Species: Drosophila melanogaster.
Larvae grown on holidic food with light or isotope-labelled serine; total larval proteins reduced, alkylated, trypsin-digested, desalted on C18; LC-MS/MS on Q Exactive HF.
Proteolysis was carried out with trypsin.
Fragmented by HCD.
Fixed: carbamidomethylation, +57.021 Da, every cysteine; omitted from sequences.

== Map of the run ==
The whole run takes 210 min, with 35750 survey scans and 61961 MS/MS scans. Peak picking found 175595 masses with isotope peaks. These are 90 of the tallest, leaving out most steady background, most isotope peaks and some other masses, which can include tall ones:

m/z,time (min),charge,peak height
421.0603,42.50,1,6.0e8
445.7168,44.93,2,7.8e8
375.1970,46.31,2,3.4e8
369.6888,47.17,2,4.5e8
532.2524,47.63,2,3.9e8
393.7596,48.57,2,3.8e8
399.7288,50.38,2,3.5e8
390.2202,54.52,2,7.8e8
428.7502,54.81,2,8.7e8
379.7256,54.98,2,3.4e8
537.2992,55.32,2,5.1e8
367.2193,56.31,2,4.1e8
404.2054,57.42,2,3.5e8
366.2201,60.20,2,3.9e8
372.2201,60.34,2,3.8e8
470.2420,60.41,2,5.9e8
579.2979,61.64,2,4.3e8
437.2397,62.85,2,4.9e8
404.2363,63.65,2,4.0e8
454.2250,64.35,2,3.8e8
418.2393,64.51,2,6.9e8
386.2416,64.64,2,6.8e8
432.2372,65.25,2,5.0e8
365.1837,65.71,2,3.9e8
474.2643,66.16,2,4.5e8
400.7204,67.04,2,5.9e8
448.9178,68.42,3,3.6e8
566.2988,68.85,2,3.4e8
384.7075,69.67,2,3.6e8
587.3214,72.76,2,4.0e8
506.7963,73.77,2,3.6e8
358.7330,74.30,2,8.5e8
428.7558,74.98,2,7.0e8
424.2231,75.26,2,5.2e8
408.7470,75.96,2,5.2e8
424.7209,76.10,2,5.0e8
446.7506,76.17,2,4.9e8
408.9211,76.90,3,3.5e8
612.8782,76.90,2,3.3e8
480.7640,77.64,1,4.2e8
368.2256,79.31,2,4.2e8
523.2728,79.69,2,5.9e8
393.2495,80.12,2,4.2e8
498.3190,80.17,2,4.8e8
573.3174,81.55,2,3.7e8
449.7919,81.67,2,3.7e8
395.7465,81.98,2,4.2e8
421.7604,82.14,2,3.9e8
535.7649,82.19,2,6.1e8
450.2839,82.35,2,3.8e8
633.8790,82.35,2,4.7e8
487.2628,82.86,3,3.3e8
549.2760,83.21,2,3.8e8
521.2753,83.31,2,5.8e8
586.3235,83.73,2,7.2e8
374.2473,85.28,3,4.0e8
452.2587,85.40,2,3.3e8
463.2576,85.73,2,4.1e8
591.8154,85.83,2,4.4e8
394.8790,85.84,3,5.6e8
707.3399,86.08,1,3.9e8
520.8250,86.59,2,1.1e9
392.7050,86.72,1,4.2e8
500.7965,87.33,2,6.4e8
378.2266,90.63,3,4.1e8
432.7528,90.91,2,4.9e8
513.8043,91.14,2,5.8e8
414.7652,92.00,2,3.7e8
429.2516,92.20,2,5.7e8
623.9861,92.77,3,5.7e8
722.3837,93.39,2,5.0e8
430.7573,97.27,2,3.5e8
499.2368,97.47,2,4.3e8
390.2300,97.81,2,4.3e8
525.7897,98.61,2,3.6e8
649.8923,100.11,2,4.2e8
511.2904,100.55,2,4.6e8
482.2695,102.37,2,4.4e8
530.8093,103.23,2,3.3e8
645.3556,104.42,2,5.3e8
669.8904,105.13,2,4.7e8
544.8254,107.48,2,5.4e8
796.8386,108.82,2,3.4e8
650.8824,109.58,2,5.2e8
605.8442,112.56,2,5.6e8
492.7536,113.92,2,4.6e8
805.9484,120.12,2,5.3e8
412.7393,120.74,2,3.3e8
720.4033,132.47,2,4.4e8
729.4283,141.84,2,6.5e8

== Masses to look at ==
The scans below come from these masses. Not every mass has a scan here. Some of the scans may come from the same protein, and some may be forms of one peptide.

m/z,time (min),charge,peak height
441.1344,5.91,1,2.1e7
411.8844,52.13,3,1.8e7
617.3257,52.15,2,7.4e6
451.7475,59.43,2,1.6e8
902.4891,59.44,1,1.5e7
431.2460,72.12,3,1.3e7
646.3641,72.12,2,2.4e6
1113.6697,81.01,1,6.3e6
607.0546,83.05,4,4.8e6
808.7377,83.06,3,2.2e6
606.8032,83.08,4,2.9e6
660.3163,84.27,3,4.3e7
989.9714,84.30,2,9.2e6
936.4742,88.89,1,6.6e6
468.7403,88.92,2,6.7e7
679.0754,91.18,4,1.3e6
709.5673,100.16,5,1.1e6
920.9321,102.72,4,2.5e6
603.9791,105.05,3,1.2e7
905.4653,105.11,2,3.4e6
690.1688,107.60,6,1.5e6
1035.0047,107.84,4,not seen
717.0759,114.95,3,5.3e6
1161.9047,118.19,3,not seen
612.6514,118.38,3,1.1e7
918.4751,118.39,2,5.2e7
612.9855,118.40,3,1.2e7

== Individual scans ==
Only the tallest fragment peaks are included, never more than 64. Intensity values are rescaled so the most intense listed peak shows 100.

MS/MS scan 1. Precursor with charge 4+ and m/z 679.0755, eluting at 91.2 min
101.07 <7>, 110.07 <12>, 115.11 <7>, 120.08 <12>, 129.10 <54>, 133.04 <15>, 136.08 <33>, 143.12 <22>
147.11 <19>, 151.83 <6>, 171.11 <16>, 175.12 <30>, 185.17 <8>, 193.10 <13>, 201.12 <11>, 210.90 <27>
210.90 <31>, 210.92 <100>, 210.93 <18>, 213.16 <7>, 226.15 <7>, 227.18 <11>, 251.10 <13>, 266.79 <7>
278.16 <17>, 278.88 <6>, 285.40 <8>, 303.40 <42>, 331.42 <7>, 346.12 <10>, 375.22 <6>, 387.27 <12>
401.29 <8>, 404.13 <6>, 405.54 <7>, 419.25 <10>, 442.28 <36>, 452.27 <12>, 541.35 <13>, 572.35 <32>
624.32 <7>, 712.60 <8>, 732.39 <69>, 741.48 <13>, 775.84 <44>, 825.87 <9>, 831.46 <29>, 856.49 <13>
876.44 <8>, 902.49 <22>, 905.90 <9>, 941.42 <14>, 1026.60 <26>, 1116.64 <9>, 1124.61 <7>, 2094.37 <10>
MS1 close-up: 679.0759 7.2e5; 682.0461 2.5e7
Peak identities:
133.04,immonium C(cam)
136.08,immonium Y
175.12,y1
193.10,a2
346.12,internal-CNA
387.27,y3
572.35,y5
732.39,y6
775.84,b13^2+
831.46,y7
902.49,y8
905.90,b15^2+
941.42,b16^2+
Candidate sequences:
1. GYLEDRRPSSNCDPYAVCNAIVR isolated at M+1 - 90%

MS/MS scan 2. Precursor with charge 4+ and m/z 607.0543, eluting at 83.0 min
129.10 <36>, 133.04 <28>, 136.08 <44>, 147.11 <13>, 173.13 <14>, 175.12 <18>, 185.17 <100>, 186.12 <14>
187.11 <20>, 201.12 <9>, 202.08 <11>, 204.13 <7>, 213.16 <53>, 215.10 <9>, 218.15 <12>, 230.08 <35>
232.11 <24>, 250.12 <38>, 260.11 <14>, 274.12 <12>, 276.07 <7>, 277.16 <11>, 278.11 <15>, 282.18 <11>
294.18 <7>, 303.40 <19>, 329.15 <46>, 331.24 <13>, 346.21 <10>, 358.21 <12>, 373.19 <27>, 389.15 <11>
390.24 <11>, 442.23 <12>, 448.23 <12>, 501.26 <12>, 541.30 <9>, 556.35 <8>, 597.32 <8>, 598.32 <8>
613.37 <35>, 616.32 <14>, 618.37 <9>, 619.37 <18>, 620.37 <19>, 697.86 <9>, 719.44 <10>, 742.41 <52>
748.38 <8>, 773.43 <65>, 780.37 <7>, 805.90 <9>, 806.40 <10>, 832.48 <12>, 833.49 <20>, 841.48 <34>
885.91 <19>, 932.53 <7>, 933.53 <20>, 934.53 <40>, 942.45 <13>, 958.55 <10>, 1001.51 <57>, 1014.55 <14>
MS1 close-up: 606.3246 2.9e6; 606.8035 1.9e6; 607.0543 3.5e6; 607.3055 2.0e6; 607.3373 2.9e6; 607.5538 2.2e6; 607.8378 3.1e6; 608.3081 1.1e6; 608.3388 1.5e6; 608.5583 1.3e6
Peak identities:
133.04,immonium C(cam)
136.08,immonium Y
175.12,y1
202.08,a2
230.08,b2
329.15,b3
373.19,internal-VLC
389.15,internal-LCD
442.23,b4
541.30,b5
616.32,y12^2+
697.86,y13^2+
748.38,y14^2+
773.43,y7
805.90,y15^2+
806.40,y15^2+ 13C
885.91,y16^2+
942.45,y17^2+
958.55,y9
Candidate sequences:
1. NDVIVLCDTYSADGKPTASNKR isolated at M+1 - 99%

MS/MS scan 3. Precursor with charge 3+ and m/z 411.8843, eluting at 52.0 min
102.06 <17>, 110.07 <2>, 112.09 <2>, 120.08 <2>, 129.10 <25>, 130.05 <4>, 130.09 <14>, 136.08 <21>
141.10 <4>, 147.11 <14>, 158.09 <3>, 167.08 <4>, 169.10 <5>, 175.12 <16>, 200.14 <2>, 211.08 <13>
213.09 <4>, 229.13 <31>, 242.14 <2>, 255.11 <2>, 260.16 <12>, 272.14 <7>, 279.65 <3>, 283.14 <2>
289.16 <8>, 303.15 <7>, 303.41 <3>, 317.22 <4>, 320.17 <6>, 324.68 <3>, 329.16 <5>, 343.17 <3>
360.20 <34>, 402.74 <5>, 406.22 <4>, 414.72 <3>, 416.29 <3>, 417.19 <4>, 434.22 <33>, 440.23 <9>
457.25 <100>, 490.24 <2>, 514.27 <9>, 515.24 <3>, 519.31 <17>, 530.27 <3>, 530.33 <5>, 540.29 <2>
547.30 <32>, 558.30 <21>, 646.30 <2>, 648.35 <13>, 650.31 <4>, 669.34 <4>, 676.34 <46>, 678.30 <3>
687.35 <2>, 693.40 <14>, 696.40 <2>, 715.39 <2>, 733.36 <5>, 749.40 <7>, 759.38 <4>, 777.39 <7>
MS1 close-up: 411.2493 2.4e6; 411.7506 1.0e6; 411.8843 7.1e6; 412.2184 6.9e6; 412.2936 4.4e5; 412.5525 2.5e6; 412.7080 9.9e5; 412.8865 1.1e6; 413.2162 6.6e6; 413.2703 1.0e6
Peak identities:
102.06,immonium E
112.09,immonium R-NH3
136.08,immonium Y
141.10,internal-PA-CO
158.09,y1-NH3
169.10,internal-PA
175.12,y1
229.13,y4^2+
272.14,y2-NH3
279.65,y5^2+
283.14,internal-PAN
289.16,y2
303.15,b2-NH3
320.17,b2
343.17,y3-NH3
360.20,y3
406.22,a3
417.19,b3-NH3
434.22,b3
440.23,y4-NH3
457.25,y4
519.31,a4
540.29,y5-H2O
547.30,b4
558.30,y5
648.35,a5
669.34,y6-H2O
676.34,b5
687.35,y6
749.40,a6
759.38,b6-H2O
777.39,b6
Candidate sequences:
1. YRNLETPANR - 99%

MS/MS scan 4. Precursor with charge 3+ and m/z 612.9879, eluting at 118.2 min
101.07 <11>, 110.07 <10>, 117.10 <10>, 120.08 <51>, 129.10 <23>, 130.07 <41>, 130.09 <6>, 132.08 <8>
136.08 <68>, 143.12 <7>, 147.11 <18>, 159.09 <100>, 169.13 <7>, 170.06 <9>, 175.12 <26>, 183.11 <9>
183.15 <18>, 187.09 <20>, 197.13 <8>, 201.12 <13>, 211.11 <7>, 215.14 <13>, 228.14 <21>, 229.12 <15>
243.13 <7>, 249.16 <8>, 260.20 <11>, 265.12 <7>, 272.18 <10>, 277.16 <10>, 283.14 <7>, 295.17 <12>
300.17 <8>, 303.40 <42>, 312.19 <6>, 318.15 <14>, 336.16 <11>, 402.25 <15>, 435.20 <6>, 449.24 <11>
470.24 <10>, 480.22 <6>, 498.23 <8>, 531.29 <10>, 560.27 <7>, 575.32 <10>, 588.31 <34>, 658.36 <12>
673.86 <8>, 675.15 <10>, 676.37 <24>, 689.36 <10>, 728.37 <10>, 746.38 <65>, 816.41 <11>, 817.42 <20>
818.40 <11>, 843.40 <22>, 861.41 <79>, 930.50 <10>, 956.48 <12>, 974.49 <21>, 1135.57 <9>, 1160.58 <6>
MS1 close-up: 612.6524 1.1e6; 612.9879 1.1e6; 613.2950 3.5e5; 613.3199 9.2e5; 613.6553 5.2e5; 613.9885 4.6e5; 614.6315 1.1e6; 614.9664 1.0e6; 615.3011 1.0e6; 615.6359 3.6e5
Peak identities:
101.07,immonium Q
136.08,immonium Y
159.09,immonium W
175.12,y1
201.12,internal-ID-CO
211.11,b2-NH3
228.14,b2
229.12,internal-ID
249.16,internal-YL-CO
265.12,internal-TY
272.18,internal-LW-CO
277.16,internal-YL
300.17,internal-LW
318.15,internal-ATY-H2O
336.16,internal-ATY
402.25,y3
449.24,internal-ATYL
531.29,y4
588.31,y5
658.36,b6-H2O
676.37,b6
689.36,y6
728.37,y7-H2O
746.38,y7
843.40,y8-H2O
861.41,y8
956.48,y9-H2O
974.49,y9
1160.58,y10
Candidate sequences:
1. VQATYLWIDGTGENIR isolated at M+1 - 99%

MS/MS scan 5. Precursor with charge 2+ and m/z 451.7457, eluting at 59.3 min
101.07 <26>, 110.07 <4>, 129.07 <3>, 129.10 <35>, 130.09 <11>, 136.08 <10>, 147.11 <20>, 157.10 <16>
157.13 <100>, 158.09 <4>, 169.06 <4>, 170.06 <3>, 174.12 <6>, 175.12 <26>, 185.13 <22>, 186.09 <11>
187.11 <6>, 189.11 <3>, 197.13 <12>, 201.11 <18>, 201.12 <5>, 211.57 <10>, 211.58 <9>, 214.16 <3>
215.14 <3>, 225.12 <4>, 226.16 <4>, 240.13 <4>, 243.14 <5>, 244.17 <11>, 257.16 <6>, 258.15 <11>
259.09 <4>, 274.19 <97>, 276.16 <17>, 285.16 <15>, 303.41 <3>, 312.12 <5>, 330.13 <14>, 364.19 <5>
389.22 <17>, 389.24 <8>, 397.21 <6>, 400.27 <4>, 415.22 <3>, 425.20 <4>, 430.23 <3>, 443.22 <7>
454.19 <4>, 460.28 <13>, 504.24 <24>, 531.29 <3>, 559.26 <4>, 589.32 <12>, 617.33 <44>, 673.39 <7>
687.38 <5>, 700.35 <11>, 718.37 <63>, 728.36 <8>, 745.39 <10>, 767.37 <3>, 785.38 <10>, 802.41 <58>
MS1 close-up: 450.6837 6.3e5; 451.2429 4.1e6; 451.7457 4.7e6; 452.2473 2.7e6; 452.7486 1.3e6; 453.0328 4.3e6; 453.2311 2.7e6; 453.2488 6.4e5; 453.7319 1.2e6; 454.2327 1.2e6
Peak identities:
129.10,y1-H2O
130.09,y1-NH3
147.11,y1
157.13,a2
185.13,b2
258.15,y2-H2O
276.16,y2
312.12,internal-EEA-H2O
330.13,internal-EEA
389.24,y3
415.22,a4
425.20,b4-H2O
443.22,b4
460.28,y4
589.32,y5
700.35,y6-H2O
718.37,y6
Candidate sequences:
1. AIEEAIEK - 99%

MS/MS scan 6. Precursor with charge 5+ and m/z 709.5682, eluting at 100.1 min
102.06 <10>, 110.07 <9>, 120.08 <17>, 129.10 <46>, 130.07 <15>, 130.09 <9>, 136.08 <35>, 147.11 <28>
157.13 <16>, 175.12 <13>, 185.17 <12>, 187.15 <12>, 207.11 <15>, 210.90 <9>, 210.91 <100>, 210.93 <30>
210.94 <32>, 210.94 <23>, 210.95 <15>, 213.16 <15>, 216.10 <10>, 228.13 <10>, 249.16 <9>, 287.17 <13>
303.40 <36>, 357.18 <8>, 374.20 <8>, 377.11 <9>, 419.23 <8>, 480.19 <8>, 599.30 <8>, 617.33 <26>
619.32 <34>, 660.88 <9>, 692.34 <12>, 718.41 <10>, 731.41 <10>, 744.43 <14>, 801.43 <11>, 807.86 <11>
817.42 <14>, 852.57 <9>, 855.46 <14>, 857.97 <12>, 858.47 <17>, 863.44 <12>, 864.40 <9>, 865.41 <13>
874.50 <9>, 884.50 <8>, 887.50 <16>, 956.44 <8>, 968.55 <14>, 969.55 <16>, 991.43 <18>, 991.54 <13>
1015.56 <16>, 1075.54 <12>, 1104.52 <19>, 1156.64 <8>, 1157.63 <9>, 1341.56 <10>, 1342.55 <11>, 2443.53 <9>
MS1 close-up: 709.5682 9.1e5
Peak identities:
120.08,immonium F
129.10,y1-H2O
130.09,y1-NH3
136.08,immonium Y
147.11,y1
157.13,a2
357.18,internal-PTAS
377.11,internal-CDT
419.23,y4
617.33,y6
619.32,b5
801.43,b14^2+
807.86,y15^2+
857.97,b15^2+
858.47,b15^2+ 13C
863.44,b7
864.40,y16^2+
991.54,b8
1075.54,y11
Candidate sequences:
1. AIYRDPFKPGKNDVIVLCDTYSADGKPTASNK isolated at M+3 - 90%

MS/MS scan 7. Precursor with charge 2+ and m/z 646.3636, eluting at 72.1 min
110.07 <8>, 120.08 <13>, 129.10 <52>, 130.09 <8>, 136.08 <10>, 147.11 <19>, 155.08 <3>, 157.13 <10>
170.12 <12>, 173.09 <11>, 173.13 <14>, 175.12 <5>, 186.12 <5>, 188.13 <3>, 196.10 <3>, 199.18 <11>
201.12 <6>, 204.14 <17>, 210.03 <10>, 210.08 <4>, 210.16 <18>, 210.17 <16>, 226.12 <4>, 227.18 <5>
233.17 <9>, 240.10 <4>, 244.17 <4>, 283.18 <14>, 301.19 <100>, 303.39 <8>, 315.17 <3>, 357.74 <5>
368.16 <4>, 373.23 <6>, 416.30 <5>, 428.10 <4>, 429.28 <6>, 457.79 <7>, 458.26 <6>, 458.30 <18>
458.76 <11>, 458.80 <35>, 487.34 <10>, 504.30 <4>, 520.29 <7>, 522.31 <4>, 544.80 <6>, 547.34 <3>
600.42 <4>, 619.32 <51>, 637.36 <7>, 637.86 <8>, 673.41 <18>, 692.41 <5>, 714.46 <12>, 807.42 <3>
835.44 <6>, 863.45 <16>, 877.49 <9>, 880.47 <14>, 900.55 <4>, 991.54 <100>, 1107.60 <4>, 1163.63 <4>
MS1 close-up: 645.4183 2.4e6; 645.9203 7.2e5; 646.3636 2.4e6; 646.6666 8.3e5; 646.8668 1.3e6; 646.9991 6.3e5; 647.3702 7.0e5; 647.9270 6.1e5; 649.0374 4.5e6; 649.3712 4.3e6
Peak identities:
120.08,immonium F
129.10,y1-H2O
130.09,y1-NH3
136.08,immonium Y
147.11,y1
155.08,internal-PG
157.13,a2
186.12,y2-H2O
204.14,y2
283.18,y3-H2O
301.19,y3
373.23,internal-PFK
429.28,y4
504.30,b4
544.80,b9^2+
619.32,b5
637.36,p-H2O^2+
637.86,p-H2O^2+ 13C
673.41,y6
863.45,b7
991.54,b8
1107.60,y9
Candidate sequences:
1. AIYRDPFKPGK - 99%

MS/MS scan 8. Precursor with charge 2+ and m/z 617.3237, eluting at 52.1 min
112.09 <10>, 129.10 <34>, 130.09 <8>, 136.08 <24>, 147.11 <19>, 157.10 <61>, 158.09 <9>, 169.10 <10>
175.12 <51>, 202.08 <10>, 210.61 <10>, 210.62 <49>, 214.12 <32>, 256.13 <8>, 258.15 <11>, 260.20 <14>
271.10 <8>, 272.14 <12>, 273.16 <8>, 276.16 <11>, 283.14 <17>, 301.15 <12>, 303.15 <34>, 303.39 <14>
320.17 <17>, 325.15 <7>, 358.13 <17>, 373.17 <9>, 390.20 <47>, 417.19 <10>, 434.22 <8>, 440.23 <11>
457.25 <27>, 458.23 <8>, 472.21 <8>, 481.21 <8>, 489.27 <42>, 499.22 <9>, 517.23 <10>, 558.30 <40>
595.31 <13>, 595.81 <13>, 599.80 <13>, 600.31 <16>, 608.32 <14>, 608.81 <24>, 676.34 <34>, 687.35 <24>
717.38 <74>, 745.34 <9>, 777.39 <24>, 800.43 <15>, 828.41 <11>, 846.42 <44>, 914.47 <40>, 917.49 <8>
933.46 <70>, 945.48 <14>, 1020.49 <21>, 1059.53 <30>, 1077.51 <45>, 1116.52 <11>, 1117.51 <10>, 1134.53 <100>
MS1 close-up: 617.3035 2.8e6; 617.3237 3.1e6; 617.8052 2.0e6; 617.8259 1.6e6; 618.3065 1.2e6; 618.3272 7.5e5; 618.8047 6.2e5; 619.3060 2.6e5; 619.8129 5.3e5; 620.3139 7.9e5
The same neutral mass as scan 3, at another charge and at about the same time. Recurring here: that scan's b2, b3, b5, b6, y1, y4, y5 and y6.
Peak identities:
112.09,immonium R-NH3
136.08,immonium Y
158.09,y1-NH3
175.12,y1
272.14,y2-NH3
283.14,internal-PAN
303.15,b2-NH3
320.17,b2
417.19,b3-NH3
434.22,b3
440.23,y4-NH3
457.25,y4
458.23,internal-NLET
558.30,y5
608.32,p-H2O^2+
608.81,p-NH3^2+
676.34,b5
687.35,y6
777.39,b6
800.43,y7
914.47,y8
917.49,a8
945.48,b8
1059.53,b9
Candidate sequences:
1. YRNLETPANR - 99%
Likely interfering peptide: VGGSSEVEVNEK/2 at m/z 617.30, with y1 147.11, b2 157.10, b3 214.12, y2 276.16, b4 301.15, y3 390.20, y4 489.27, b6 517.23, y6 717.38, b8 745.34, y7 846.42, y8 933.46, y9 1020.49, y10 1077.51, y11 1134.53

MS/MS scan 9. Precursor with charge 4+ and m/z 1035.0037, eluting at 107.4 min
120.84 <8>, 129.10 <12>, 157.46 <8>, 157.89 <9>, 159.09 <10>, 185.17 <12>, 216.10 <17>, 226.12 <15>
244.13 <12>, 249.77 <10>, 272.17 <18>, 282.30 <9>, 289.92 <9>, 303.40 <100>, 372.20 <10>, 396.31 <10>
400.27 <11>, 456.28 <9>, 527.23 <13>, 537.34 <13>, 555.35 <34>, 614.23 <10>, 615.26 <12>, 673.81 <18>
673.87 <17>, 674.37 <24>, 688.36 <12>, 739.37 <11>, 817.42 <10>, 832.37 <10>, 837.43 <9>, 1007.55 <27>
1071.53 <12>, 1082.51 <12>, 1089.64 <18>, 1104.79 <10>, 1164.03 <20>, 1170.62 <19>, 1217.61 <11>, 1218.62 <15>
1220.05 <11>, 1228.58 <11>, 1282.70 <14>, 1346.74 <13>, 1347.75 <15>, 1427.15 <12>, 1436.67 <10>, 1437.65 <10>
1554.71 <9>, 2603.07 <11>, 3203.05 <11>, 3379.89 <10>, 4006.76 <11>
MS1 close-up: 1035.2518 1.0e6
Peak identities:
159.09,immonium W
185.17,a2
272.17,y2
400.27,y3
456.28,b4
527.23,internal-PDWQ
537.34,b5-H2O
555.35,b5
615.26,internal-PSSVED
739.37,b14-NH3^2+
1082.51,y20^2+
1164.03,y21^2+
1217.61,y11
1218.62,y11 13C
1282.70,b12
1427.15,y25^2+
Candidate sequences:
1. VLDKVPSSVEDLPDWQYDGSSTYQAHGENSDTTLKPR isolated at M+2 - 60%

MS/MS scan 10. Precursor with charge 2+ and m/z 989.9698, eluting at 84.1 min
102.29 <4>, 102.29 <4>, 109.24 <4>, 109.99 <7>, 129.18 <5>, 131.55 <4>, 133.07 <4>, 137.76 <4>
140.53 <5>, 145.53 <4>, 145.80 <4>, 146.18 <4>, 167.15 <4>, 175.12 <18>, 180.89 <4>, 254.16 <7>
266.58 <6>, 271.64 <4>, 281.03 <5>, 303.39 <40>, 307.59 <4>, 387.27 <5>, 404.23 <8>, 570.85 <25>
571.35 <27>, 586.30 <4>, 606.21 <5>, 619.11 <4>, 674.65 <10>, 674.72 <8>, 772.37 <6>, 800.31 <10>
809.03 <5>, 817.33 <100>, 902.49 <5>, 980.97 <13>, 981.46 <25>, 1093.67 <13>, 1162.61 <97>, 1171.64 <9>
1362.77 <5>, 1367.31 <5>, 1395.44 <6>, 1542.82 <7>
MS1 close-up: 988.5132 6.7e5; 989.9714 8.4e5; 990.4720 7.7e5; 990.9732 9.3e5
Peak identities:
175.12,y1
254.16,b2
387.27,y3
800.31,b7-NH3
817.33,b7
902.49,y8
980.97,p-H2O^2+
981.46,p-NH3^2+
1162.61,y10
Candidate sequences:
1. RPSSNCDPYAVCNAIVR - 90%

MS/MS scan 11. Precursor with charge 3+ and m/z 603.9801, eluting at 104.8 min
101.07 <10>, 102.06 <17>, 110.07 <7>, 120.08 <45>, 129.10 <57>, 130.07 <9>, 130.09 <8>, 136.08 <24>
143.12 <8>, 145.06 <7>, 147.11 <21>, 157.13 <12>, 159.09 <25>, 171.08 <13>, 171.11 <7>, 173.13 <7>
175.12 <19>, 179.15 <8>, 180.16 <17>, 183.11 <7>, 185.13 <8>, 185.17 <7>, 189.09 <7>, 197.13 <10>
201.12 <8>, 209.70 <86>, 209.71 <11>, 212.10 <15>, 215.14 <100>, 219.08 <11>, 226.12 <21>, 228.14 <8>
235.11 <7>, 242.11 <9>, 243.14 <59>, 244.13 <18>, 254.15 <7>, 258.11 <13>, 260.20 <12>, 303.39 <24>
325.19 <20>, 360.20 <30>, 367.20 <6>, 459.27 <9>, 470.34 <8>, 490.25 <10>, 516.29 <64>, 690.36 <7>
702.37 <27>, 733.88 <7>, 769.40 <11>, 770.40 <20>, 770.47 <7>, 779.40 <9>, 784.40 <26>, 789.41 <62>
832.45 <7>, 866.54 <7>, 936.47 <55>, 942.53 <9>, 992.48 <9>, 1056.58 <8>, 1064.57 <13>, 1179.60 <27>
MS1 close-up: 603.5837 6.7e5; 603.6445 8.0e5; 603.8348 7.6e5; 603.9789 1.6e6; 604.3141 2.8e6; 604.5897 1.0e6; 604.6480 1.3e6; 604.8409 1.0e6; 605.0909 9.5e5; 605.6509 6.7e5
Peak identities:
102.06,immonium E
120.08,immonium F
143.12,internal-VA-CO
159.09,immonium W
171.08,internal-TS-H2O
171.11,internal-VA
173.13,internal-SI-CO
175.12,y1
183.11,internal-SI-H2O
189.09,internal-TS
201.12,internal-SI
215.14,a2
228.14,internal-GVA
235.11,internal-FS
243.14,b2
244.13,internal-DK
360.20,y3
459.27,y4
516.29,y5
690.36,y12^2+
702.37,y6
733.88,y13^2+
784.40,y14^2+
789.41,y7
936.47,y8
1064.57,y9
1179.60,y10
Candidate sequences:
1. LETSSIDKFSWGVANR - 99%

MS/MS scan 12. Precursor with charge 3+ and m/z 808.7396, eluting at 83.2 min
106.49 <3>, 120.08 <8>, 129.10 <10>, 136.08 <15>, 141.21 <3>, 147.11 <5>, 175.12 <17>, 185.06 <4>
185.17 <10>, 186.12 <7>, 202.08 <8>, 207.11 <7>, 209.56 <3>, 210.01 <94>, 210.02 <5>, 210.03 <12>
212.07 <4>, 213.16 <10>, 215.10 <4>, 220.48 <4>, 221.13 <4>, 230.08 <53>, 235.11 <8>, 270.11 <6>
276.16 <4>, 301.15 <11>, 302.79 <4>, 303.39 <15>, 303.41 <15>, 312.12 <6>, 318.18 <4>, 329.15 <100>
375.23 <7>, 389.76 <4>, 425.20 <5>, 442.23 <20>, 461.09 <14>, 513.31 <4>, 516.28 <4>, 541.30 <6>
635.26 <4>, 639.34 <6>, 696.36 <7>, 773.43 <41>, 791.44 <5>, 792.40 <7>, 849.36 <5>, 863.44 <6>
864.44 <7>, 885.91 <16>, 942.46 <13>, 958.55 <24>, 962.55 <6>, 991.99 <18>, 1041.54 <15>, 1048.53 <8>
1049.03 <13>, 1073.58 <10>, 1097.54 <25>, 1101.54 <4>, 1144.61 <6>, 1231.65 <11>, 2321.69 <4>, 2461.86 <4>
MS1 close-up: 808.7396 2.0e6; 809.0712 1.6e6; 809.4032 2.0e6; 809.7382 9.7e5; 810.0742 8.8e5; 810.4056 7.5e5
Peak identities:
136.08,immonium Y
175.12,y1
185.17,internal-VI-CO
186.12,internal-GK
202.08,a2
212.07,b2-H2O
213.16,internal-VI
215.10,internal-DV
230.08,b2
301.15,a3
312.12,b3-NH3
329.15,b3
425.20,b4-NH3
442.23,b4
513.31,a5
541.30,b5
773.43,y7
885.91,y16^2+
942.46,y17^2+
958.55,y9
991.99,y18^2+
1048.53,y19^2+
1049.03,y19^2+ 13C
1073.58,y10
1144.61,y11
1231.65,y12
Candidate sequences:
1. NDVIVLCDTYSADGKPTASNKR - 99%

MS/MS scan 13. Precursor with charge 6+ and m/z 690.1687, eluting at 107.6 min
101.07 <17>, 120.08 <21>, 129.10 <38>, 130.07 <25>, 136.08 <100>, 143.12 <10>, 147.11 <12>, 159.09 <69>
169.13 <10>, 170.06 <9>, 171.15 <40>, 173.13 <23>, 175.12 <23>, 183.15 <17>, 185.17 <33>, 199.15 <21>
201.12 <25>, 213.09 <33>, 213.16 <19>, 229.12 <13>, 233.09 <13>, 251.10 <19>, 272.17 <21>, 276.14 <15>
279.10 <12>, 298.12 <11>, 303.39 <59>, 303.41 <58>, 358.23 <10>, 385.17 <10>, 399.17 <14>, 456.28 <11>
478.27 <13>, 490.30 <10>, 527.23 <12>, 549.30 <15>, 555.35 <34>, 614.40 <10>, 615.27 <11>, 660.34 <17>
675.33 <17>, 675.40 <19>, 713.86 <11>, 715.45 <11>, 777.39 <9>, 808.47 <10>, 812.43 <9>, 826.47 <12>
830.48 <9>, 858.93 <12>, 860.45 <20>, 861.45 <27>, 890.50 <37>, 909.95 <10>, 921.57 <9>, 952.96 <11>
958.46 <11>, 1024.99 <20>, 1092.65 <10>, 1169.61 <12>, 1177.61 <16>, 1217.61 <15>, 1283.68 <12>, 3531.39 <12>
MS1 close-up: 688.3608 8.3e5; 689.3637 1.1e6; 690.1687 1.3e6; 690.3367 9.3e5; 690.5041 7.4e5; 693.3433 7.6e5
Peak identities:
101.07,immonium Q
136.08,immonium Y
159.09,immonium W
175.12,y1
185.17,a2
213.16,b2
272.17,y2
358.23,y6^2+
399.17,internal-PDW
456.28,b4
527.23,internal-PDWQ
555.35,b5
614.40,y5
615.27,internal-PSSVED
715.45,y6
777.39,y14^2+
808.47,b8-H2O
826.47,b8
830.48,y7
858.93,y15^2+
952.96,y17^2+
1024.99,y19^2+
1169.61,b11
1217.61,y11
Candidate sequences:
1. VLDKVPSSVEDLPDWQYDGSSTYQAHGENSDTTLKPR isolated at M+1 - 90%

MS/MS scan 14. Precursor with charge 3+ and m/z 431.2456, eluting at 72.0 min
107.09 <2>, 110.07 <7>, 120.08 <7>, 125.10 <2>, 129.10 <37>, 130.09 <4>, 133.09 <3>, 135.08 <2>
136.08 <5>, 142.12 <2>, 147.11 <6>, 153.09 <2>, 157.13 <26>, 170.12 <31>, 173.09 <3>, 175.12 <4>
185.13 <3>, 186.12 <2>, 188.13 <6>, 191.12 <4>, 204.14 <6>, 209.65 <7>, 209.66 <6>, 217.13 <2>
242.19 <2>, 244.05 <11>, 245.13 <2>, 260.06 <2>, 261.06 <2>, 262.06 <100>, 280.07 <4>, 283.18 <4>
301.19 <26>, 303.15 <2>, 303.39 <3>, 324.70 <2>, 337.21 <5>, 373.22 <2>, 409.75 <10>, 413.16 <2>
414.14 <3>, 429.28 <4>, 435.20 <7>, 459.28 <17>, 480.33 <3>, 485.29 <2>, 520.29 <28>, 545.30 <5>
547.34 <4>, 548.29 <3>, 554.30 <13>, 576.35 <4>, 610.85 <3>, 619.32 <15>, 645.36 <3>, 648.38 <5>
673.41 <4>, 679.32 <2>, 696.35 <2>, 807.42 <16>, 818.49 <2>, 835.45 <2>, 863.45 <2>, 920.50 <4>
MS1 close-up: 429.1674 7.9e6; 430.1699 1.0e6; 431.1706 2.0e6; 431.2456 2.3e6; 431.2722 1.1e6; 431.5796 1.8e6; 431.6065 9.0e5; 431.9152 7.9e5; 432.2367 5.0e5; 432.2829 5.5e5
The same neutral mass as scan 7, at another charge and at about the same time. Recurring here: scan 7's b5, b7, y1, y2, y3, y4 and y6.
Peak identities:
120.08,immonium F
129.10,y1-H2O
130.09,y1-NH3
136.08,immonium Y
147.11,y1
157.13,a2
185.13,b2
186.12,y2-H2O
204.14,y2
283.18,y3-H2O
301.19,y3
337.21,y6^2+
373.22,internal-PFK
429.28,y4
435.20,internal-YRD
545.30,y9-H2O^2+
548.29,internal-IYRD
554.30,y9^2+
576.35,y5
610.85,y10^2+
619.32,b5
673.41,y6
835.45,a7
863.45,b7
Candidate sequences:
1. AIYRDPFKPGK - 99%

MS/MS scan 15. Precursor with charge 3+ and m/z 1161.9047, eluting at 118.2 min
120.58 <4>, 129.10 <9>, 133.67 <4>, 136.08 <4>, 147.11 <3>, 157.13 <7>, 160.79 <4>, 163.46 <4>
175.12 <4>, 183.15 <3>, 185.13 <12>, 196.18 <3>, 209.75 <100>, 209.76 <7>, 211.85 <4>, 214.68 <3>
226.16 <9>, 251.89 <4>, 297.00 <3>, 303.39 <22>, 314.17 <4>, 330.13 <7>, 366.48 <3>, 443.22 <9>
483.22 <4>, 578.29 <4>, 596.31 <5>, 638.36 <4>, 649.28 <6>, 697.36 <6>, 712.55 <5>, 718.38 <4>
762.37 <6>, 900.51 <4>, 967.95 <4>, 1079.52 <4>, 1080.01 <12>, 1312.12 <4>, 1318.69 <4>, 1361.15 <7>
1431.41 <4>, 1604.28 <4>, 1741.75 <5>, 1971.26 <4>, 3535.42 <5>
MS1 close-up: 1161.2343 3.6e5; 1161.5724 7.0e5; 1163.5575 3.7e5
Peak identities:
129.10,y1-H2O
136.08,immonium Y
147.11,y1
157.13,a2
185.13,b2
314.17,b3
443.22,b4
596.31,y5
697.36,y6
762.37,b7
1079.52,y20^2+
1080.01,y20^2+ 13C
Candidate sequences:
1. IAEEYGVVVTFDPKPMEGQWNGAGAHTNFSTK isolated at M+3 - 80%
2. IAEEYGVVVTFDPKPMEGQWN(deam)GAGAHTNFSTK isolated at M+2 - 10%
A deamidated peptide is hard to tell from a heavier isotope of the unmodified one.

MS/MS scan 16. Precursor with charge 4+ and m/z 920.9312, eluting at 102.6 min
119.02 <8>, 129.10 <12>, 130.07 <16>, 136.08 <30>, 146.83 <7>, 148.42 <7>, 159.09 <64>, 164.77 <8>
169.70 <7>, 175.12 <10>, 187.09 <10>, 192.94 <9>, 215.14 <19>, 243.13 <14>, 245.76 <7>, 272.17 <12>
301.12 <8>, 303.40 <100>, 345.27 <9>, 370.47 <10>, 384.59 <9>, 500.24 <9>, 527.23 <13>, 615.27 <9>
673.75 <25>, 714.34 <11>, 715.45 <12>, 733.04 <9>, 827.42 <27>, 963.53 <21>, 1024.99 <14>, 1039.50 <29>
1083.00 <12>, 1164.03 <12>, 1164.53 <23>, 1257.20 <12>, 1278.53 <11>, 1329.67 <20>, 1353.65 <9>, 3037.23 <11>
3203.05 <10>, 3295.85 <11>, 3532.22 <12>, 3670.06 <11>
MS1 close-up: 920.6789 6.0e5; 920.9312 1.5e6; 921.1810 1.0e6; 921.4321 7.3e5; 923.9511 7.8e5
Peak identities:
136.08,immonium Y
159.09,immonium W
175.12,y1
272.17,y2
301.12,internal-GEN
500.24,internal-PSSVE
527.23,internal-PDWQ
615.27,internal-PSSVED
714.34,b7
715.45,y6
827.42,b8
1024.99,y19^2+
1039.50,b10
1164.03,y21^2+
1164.53,y21^2+ 13C
1353.65,b12
Candidate sequences:
1. VPSSVEDLPDWQYDGSSTYQAHGENSDTTLKPR isolated at M+1 - 85%

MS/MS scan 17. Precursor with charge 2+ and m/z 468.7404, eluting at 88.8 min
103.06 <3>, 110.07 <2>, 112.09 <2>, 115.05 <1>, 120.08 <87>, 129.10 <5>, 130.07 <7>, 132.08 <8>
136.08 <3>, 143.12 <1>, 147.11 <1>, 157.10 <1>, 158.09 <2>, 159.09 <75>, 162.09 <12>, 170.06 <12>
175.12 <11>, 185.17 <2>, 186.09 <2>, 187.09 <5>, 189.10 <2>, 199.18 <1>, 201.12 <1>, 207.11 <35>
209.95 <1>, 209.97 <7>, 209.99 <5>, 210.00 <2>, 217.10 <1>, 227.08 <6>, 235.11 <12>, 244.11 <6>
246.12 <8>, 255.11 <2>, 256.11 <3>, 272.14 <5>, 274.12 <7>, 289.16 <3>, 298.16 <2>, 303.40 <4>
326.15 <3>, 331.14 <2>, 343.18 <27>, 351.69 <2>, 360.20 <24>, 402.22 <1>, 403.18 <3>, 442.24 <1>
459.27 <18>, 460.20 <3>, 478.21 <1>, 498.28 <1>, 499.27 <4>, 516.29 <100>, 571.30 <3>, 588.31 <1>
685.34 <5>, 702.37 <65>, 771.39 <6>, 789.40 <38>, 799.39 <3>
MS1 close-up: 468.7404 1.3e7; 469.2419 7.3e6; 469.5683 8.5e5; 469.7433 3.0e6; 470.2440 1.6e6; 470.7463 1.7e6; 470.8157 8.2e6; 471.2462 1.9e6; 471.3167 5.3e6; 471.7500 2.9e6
Compared with scan 11, this peptide measures about 873.45 Da lighter. Recurring here: that scan's y1, y3, y4, y5, y6 and y7.
Peak identities:
112.09,immonium R-NH3
120.08,immonium F
129.10,internal-GV-CO
157.10,internal-GV
158.09,y1-NH3
159.09,immonium W
175.12,y1
186.09,internal-AN
207.11,a2
217.10,b2-H2O
235.11,b2
244.11,internal-WG
246.12,internal-SW-CO
256.11,internal-SW-H2O
272.14,y2-NH3
274.12,internal-SW
289.16,y2
331.14,internal-SWG
343.18,y3-NH3
351.69,y6^2+
360.20,y3
403.18,b3-H2O
442.24,y4-NH3
459.27,y4
460.20,b4-H2O
478.21,b4
499.27,y5-NH3
516.29,y5
685.34,y6-NH3
702.37,y6
771.39,y7-H2O
789.40,y7
Candidate sequences:
1. FSWGVANR - 99%

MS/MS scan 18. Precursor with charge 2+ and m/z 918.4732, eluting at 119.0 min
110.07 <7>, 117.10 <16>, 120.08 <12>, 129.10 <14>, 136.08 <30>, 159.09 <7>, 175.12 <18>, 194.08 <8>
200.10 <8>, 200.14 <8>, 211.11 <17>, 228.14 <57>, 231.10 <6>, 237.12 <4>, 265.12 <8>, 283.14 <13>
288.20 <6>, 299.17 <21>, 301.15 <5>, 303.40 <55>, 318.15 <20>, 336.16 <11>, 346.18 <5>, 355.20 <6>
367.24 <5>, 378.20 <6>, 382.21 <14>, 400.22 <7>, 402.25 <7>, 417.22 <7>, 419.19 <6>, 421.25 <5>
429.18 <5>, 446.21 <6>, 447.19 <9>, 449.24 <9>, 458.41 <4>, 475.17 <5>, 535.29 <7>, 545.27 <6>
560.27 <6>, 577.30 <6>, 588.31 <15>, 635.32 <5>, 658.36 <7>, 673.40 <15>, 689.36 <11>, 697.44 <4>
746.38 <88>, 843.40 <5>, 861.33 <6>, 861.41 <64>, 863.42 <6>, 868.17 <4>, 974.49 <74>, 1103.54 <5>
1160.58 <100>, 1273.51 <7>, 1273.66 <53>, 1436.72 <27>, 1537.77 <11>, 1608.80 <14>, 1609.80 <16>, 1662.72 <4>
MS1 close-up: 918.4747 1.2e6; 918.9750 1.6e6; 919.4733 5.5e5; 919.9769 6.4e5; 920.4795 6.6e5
Peak identities:
136.08,immonium Y
159.09,immonium W
175.12,y1
200.10,internal-QA
200.14,a2
211.11,b2-NH3
228.14,b2
237.12,internal-TY-CO
265.12,internal-TY
283.14,internal-QAT-H2O
288.20,y2
299.17,b3
301.15,internal-QAT
318.15,internal-ATY-H2O
336.16,internal-ATY
378.20,internal-TYL
382.21,b4-H2O
400.22,b4
402.25,y3
449.24,internal-ATYL
545.27,b5-H2O
588.31,y5
658.36,b6-H2O
689.36,y6
746.38,y7
843.40,y8-H2O
861.41,y8
974.49,y9
1160.58,y10
1273.66,y11
1436.72,y12
1537.77,y13
1608.80,y14
1609.80,y14 13C
Candidate sequences:
1. VQATYLWIDGTGENIR - 99%

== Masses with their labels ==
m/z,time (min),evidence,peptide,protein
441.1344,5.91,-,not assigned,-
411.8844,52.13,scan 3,YRNLETPANR,Gs1
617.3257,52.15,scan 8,YRNLETPANR,Gs1
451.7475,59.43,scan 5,AIEEAIEK,Gs1
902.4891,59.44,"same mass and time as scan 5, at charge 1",AIEEAIEK,Gs1
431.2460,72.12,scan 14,AIYRDPFKPGK,Gs1
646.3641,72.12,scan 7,AIYRDPFKPGK,Gs1
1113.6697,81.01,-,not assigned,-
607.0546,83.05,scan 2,NDVIVLCDTYSADGKPTASNKR isolated at M+1,Gs1
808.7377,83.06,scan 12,NDVIVLCDTYSADGKPTASNKR,Gs1
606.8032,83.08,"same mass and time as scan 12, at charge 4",NDVIVLCDTYSADGKPTASNKR,Gs1
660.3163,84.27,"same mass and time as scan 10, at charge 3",RPSSNCDPYAVCNAIVR,Gs1
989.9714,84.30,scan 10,RPSSNCDPYAVCNAIVR,Gs1
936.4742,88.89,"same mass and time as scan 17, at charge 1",FSWGVANR,Gs1
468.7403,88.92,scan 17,FSWGVANR,Gs1
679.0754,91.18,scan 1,GYLEDRRPSSNCDPYAVCNAIVR isolated at M+1,Gs1
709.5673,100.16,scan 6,AIYRDPFKPGKNDVIVLCDTYSADGKPTASNK isolated at M+3,Gs1
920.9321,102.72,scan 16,VPSSVEDLPDWQYDGSSTYQAHGENSDTTLKPR isolated at M+1,Gs1
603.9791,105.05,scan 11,LETSSIDKFSWGVANR,Gs1
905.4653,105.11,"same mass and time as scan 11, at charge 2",LETSSIDKFSWGVANR,Gs1
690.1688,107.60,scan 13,VLDKVPSSVEDLPDWQYDGSSTYQAHGENSDTTLKPR isolated at M+1,Gs1
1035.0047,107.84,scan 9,VLDKVPSSVEDLPDWQYDGSSTYQAHGENSDTTLKPR isolated at M+2 (uncertain),"Gs1, if the peptide is right"
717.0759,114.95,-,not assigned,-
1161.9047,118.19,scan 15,IAEEYGVVVTFDPKPMEGQWNGAGAHTNFSTK isolated at M+3 (uncertain),Gs1
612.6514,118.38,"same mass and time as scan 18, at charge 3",VQATYLWIDGTGENIR,Gs1
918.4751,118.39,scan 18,VQATYLWIDGTGENIR,Gs1
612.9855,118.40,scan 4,VQATYLWIDGTGENIR isolated at M+1,Gs1

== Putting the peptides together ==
- Scans 1, 2, 3, 4, 5, 6, 7, 8, 10, 11, 12, 13, 14, 15, 16, 17 and 18: 13 peptides of Glutamine synthetase 1, mitochondrial (Gs1, P20477). These scans cover residues 52-77, 82-151, 264-295, 305-312, 340-355 and 371-393 of its 399 residues. Scan 9 may belong here too.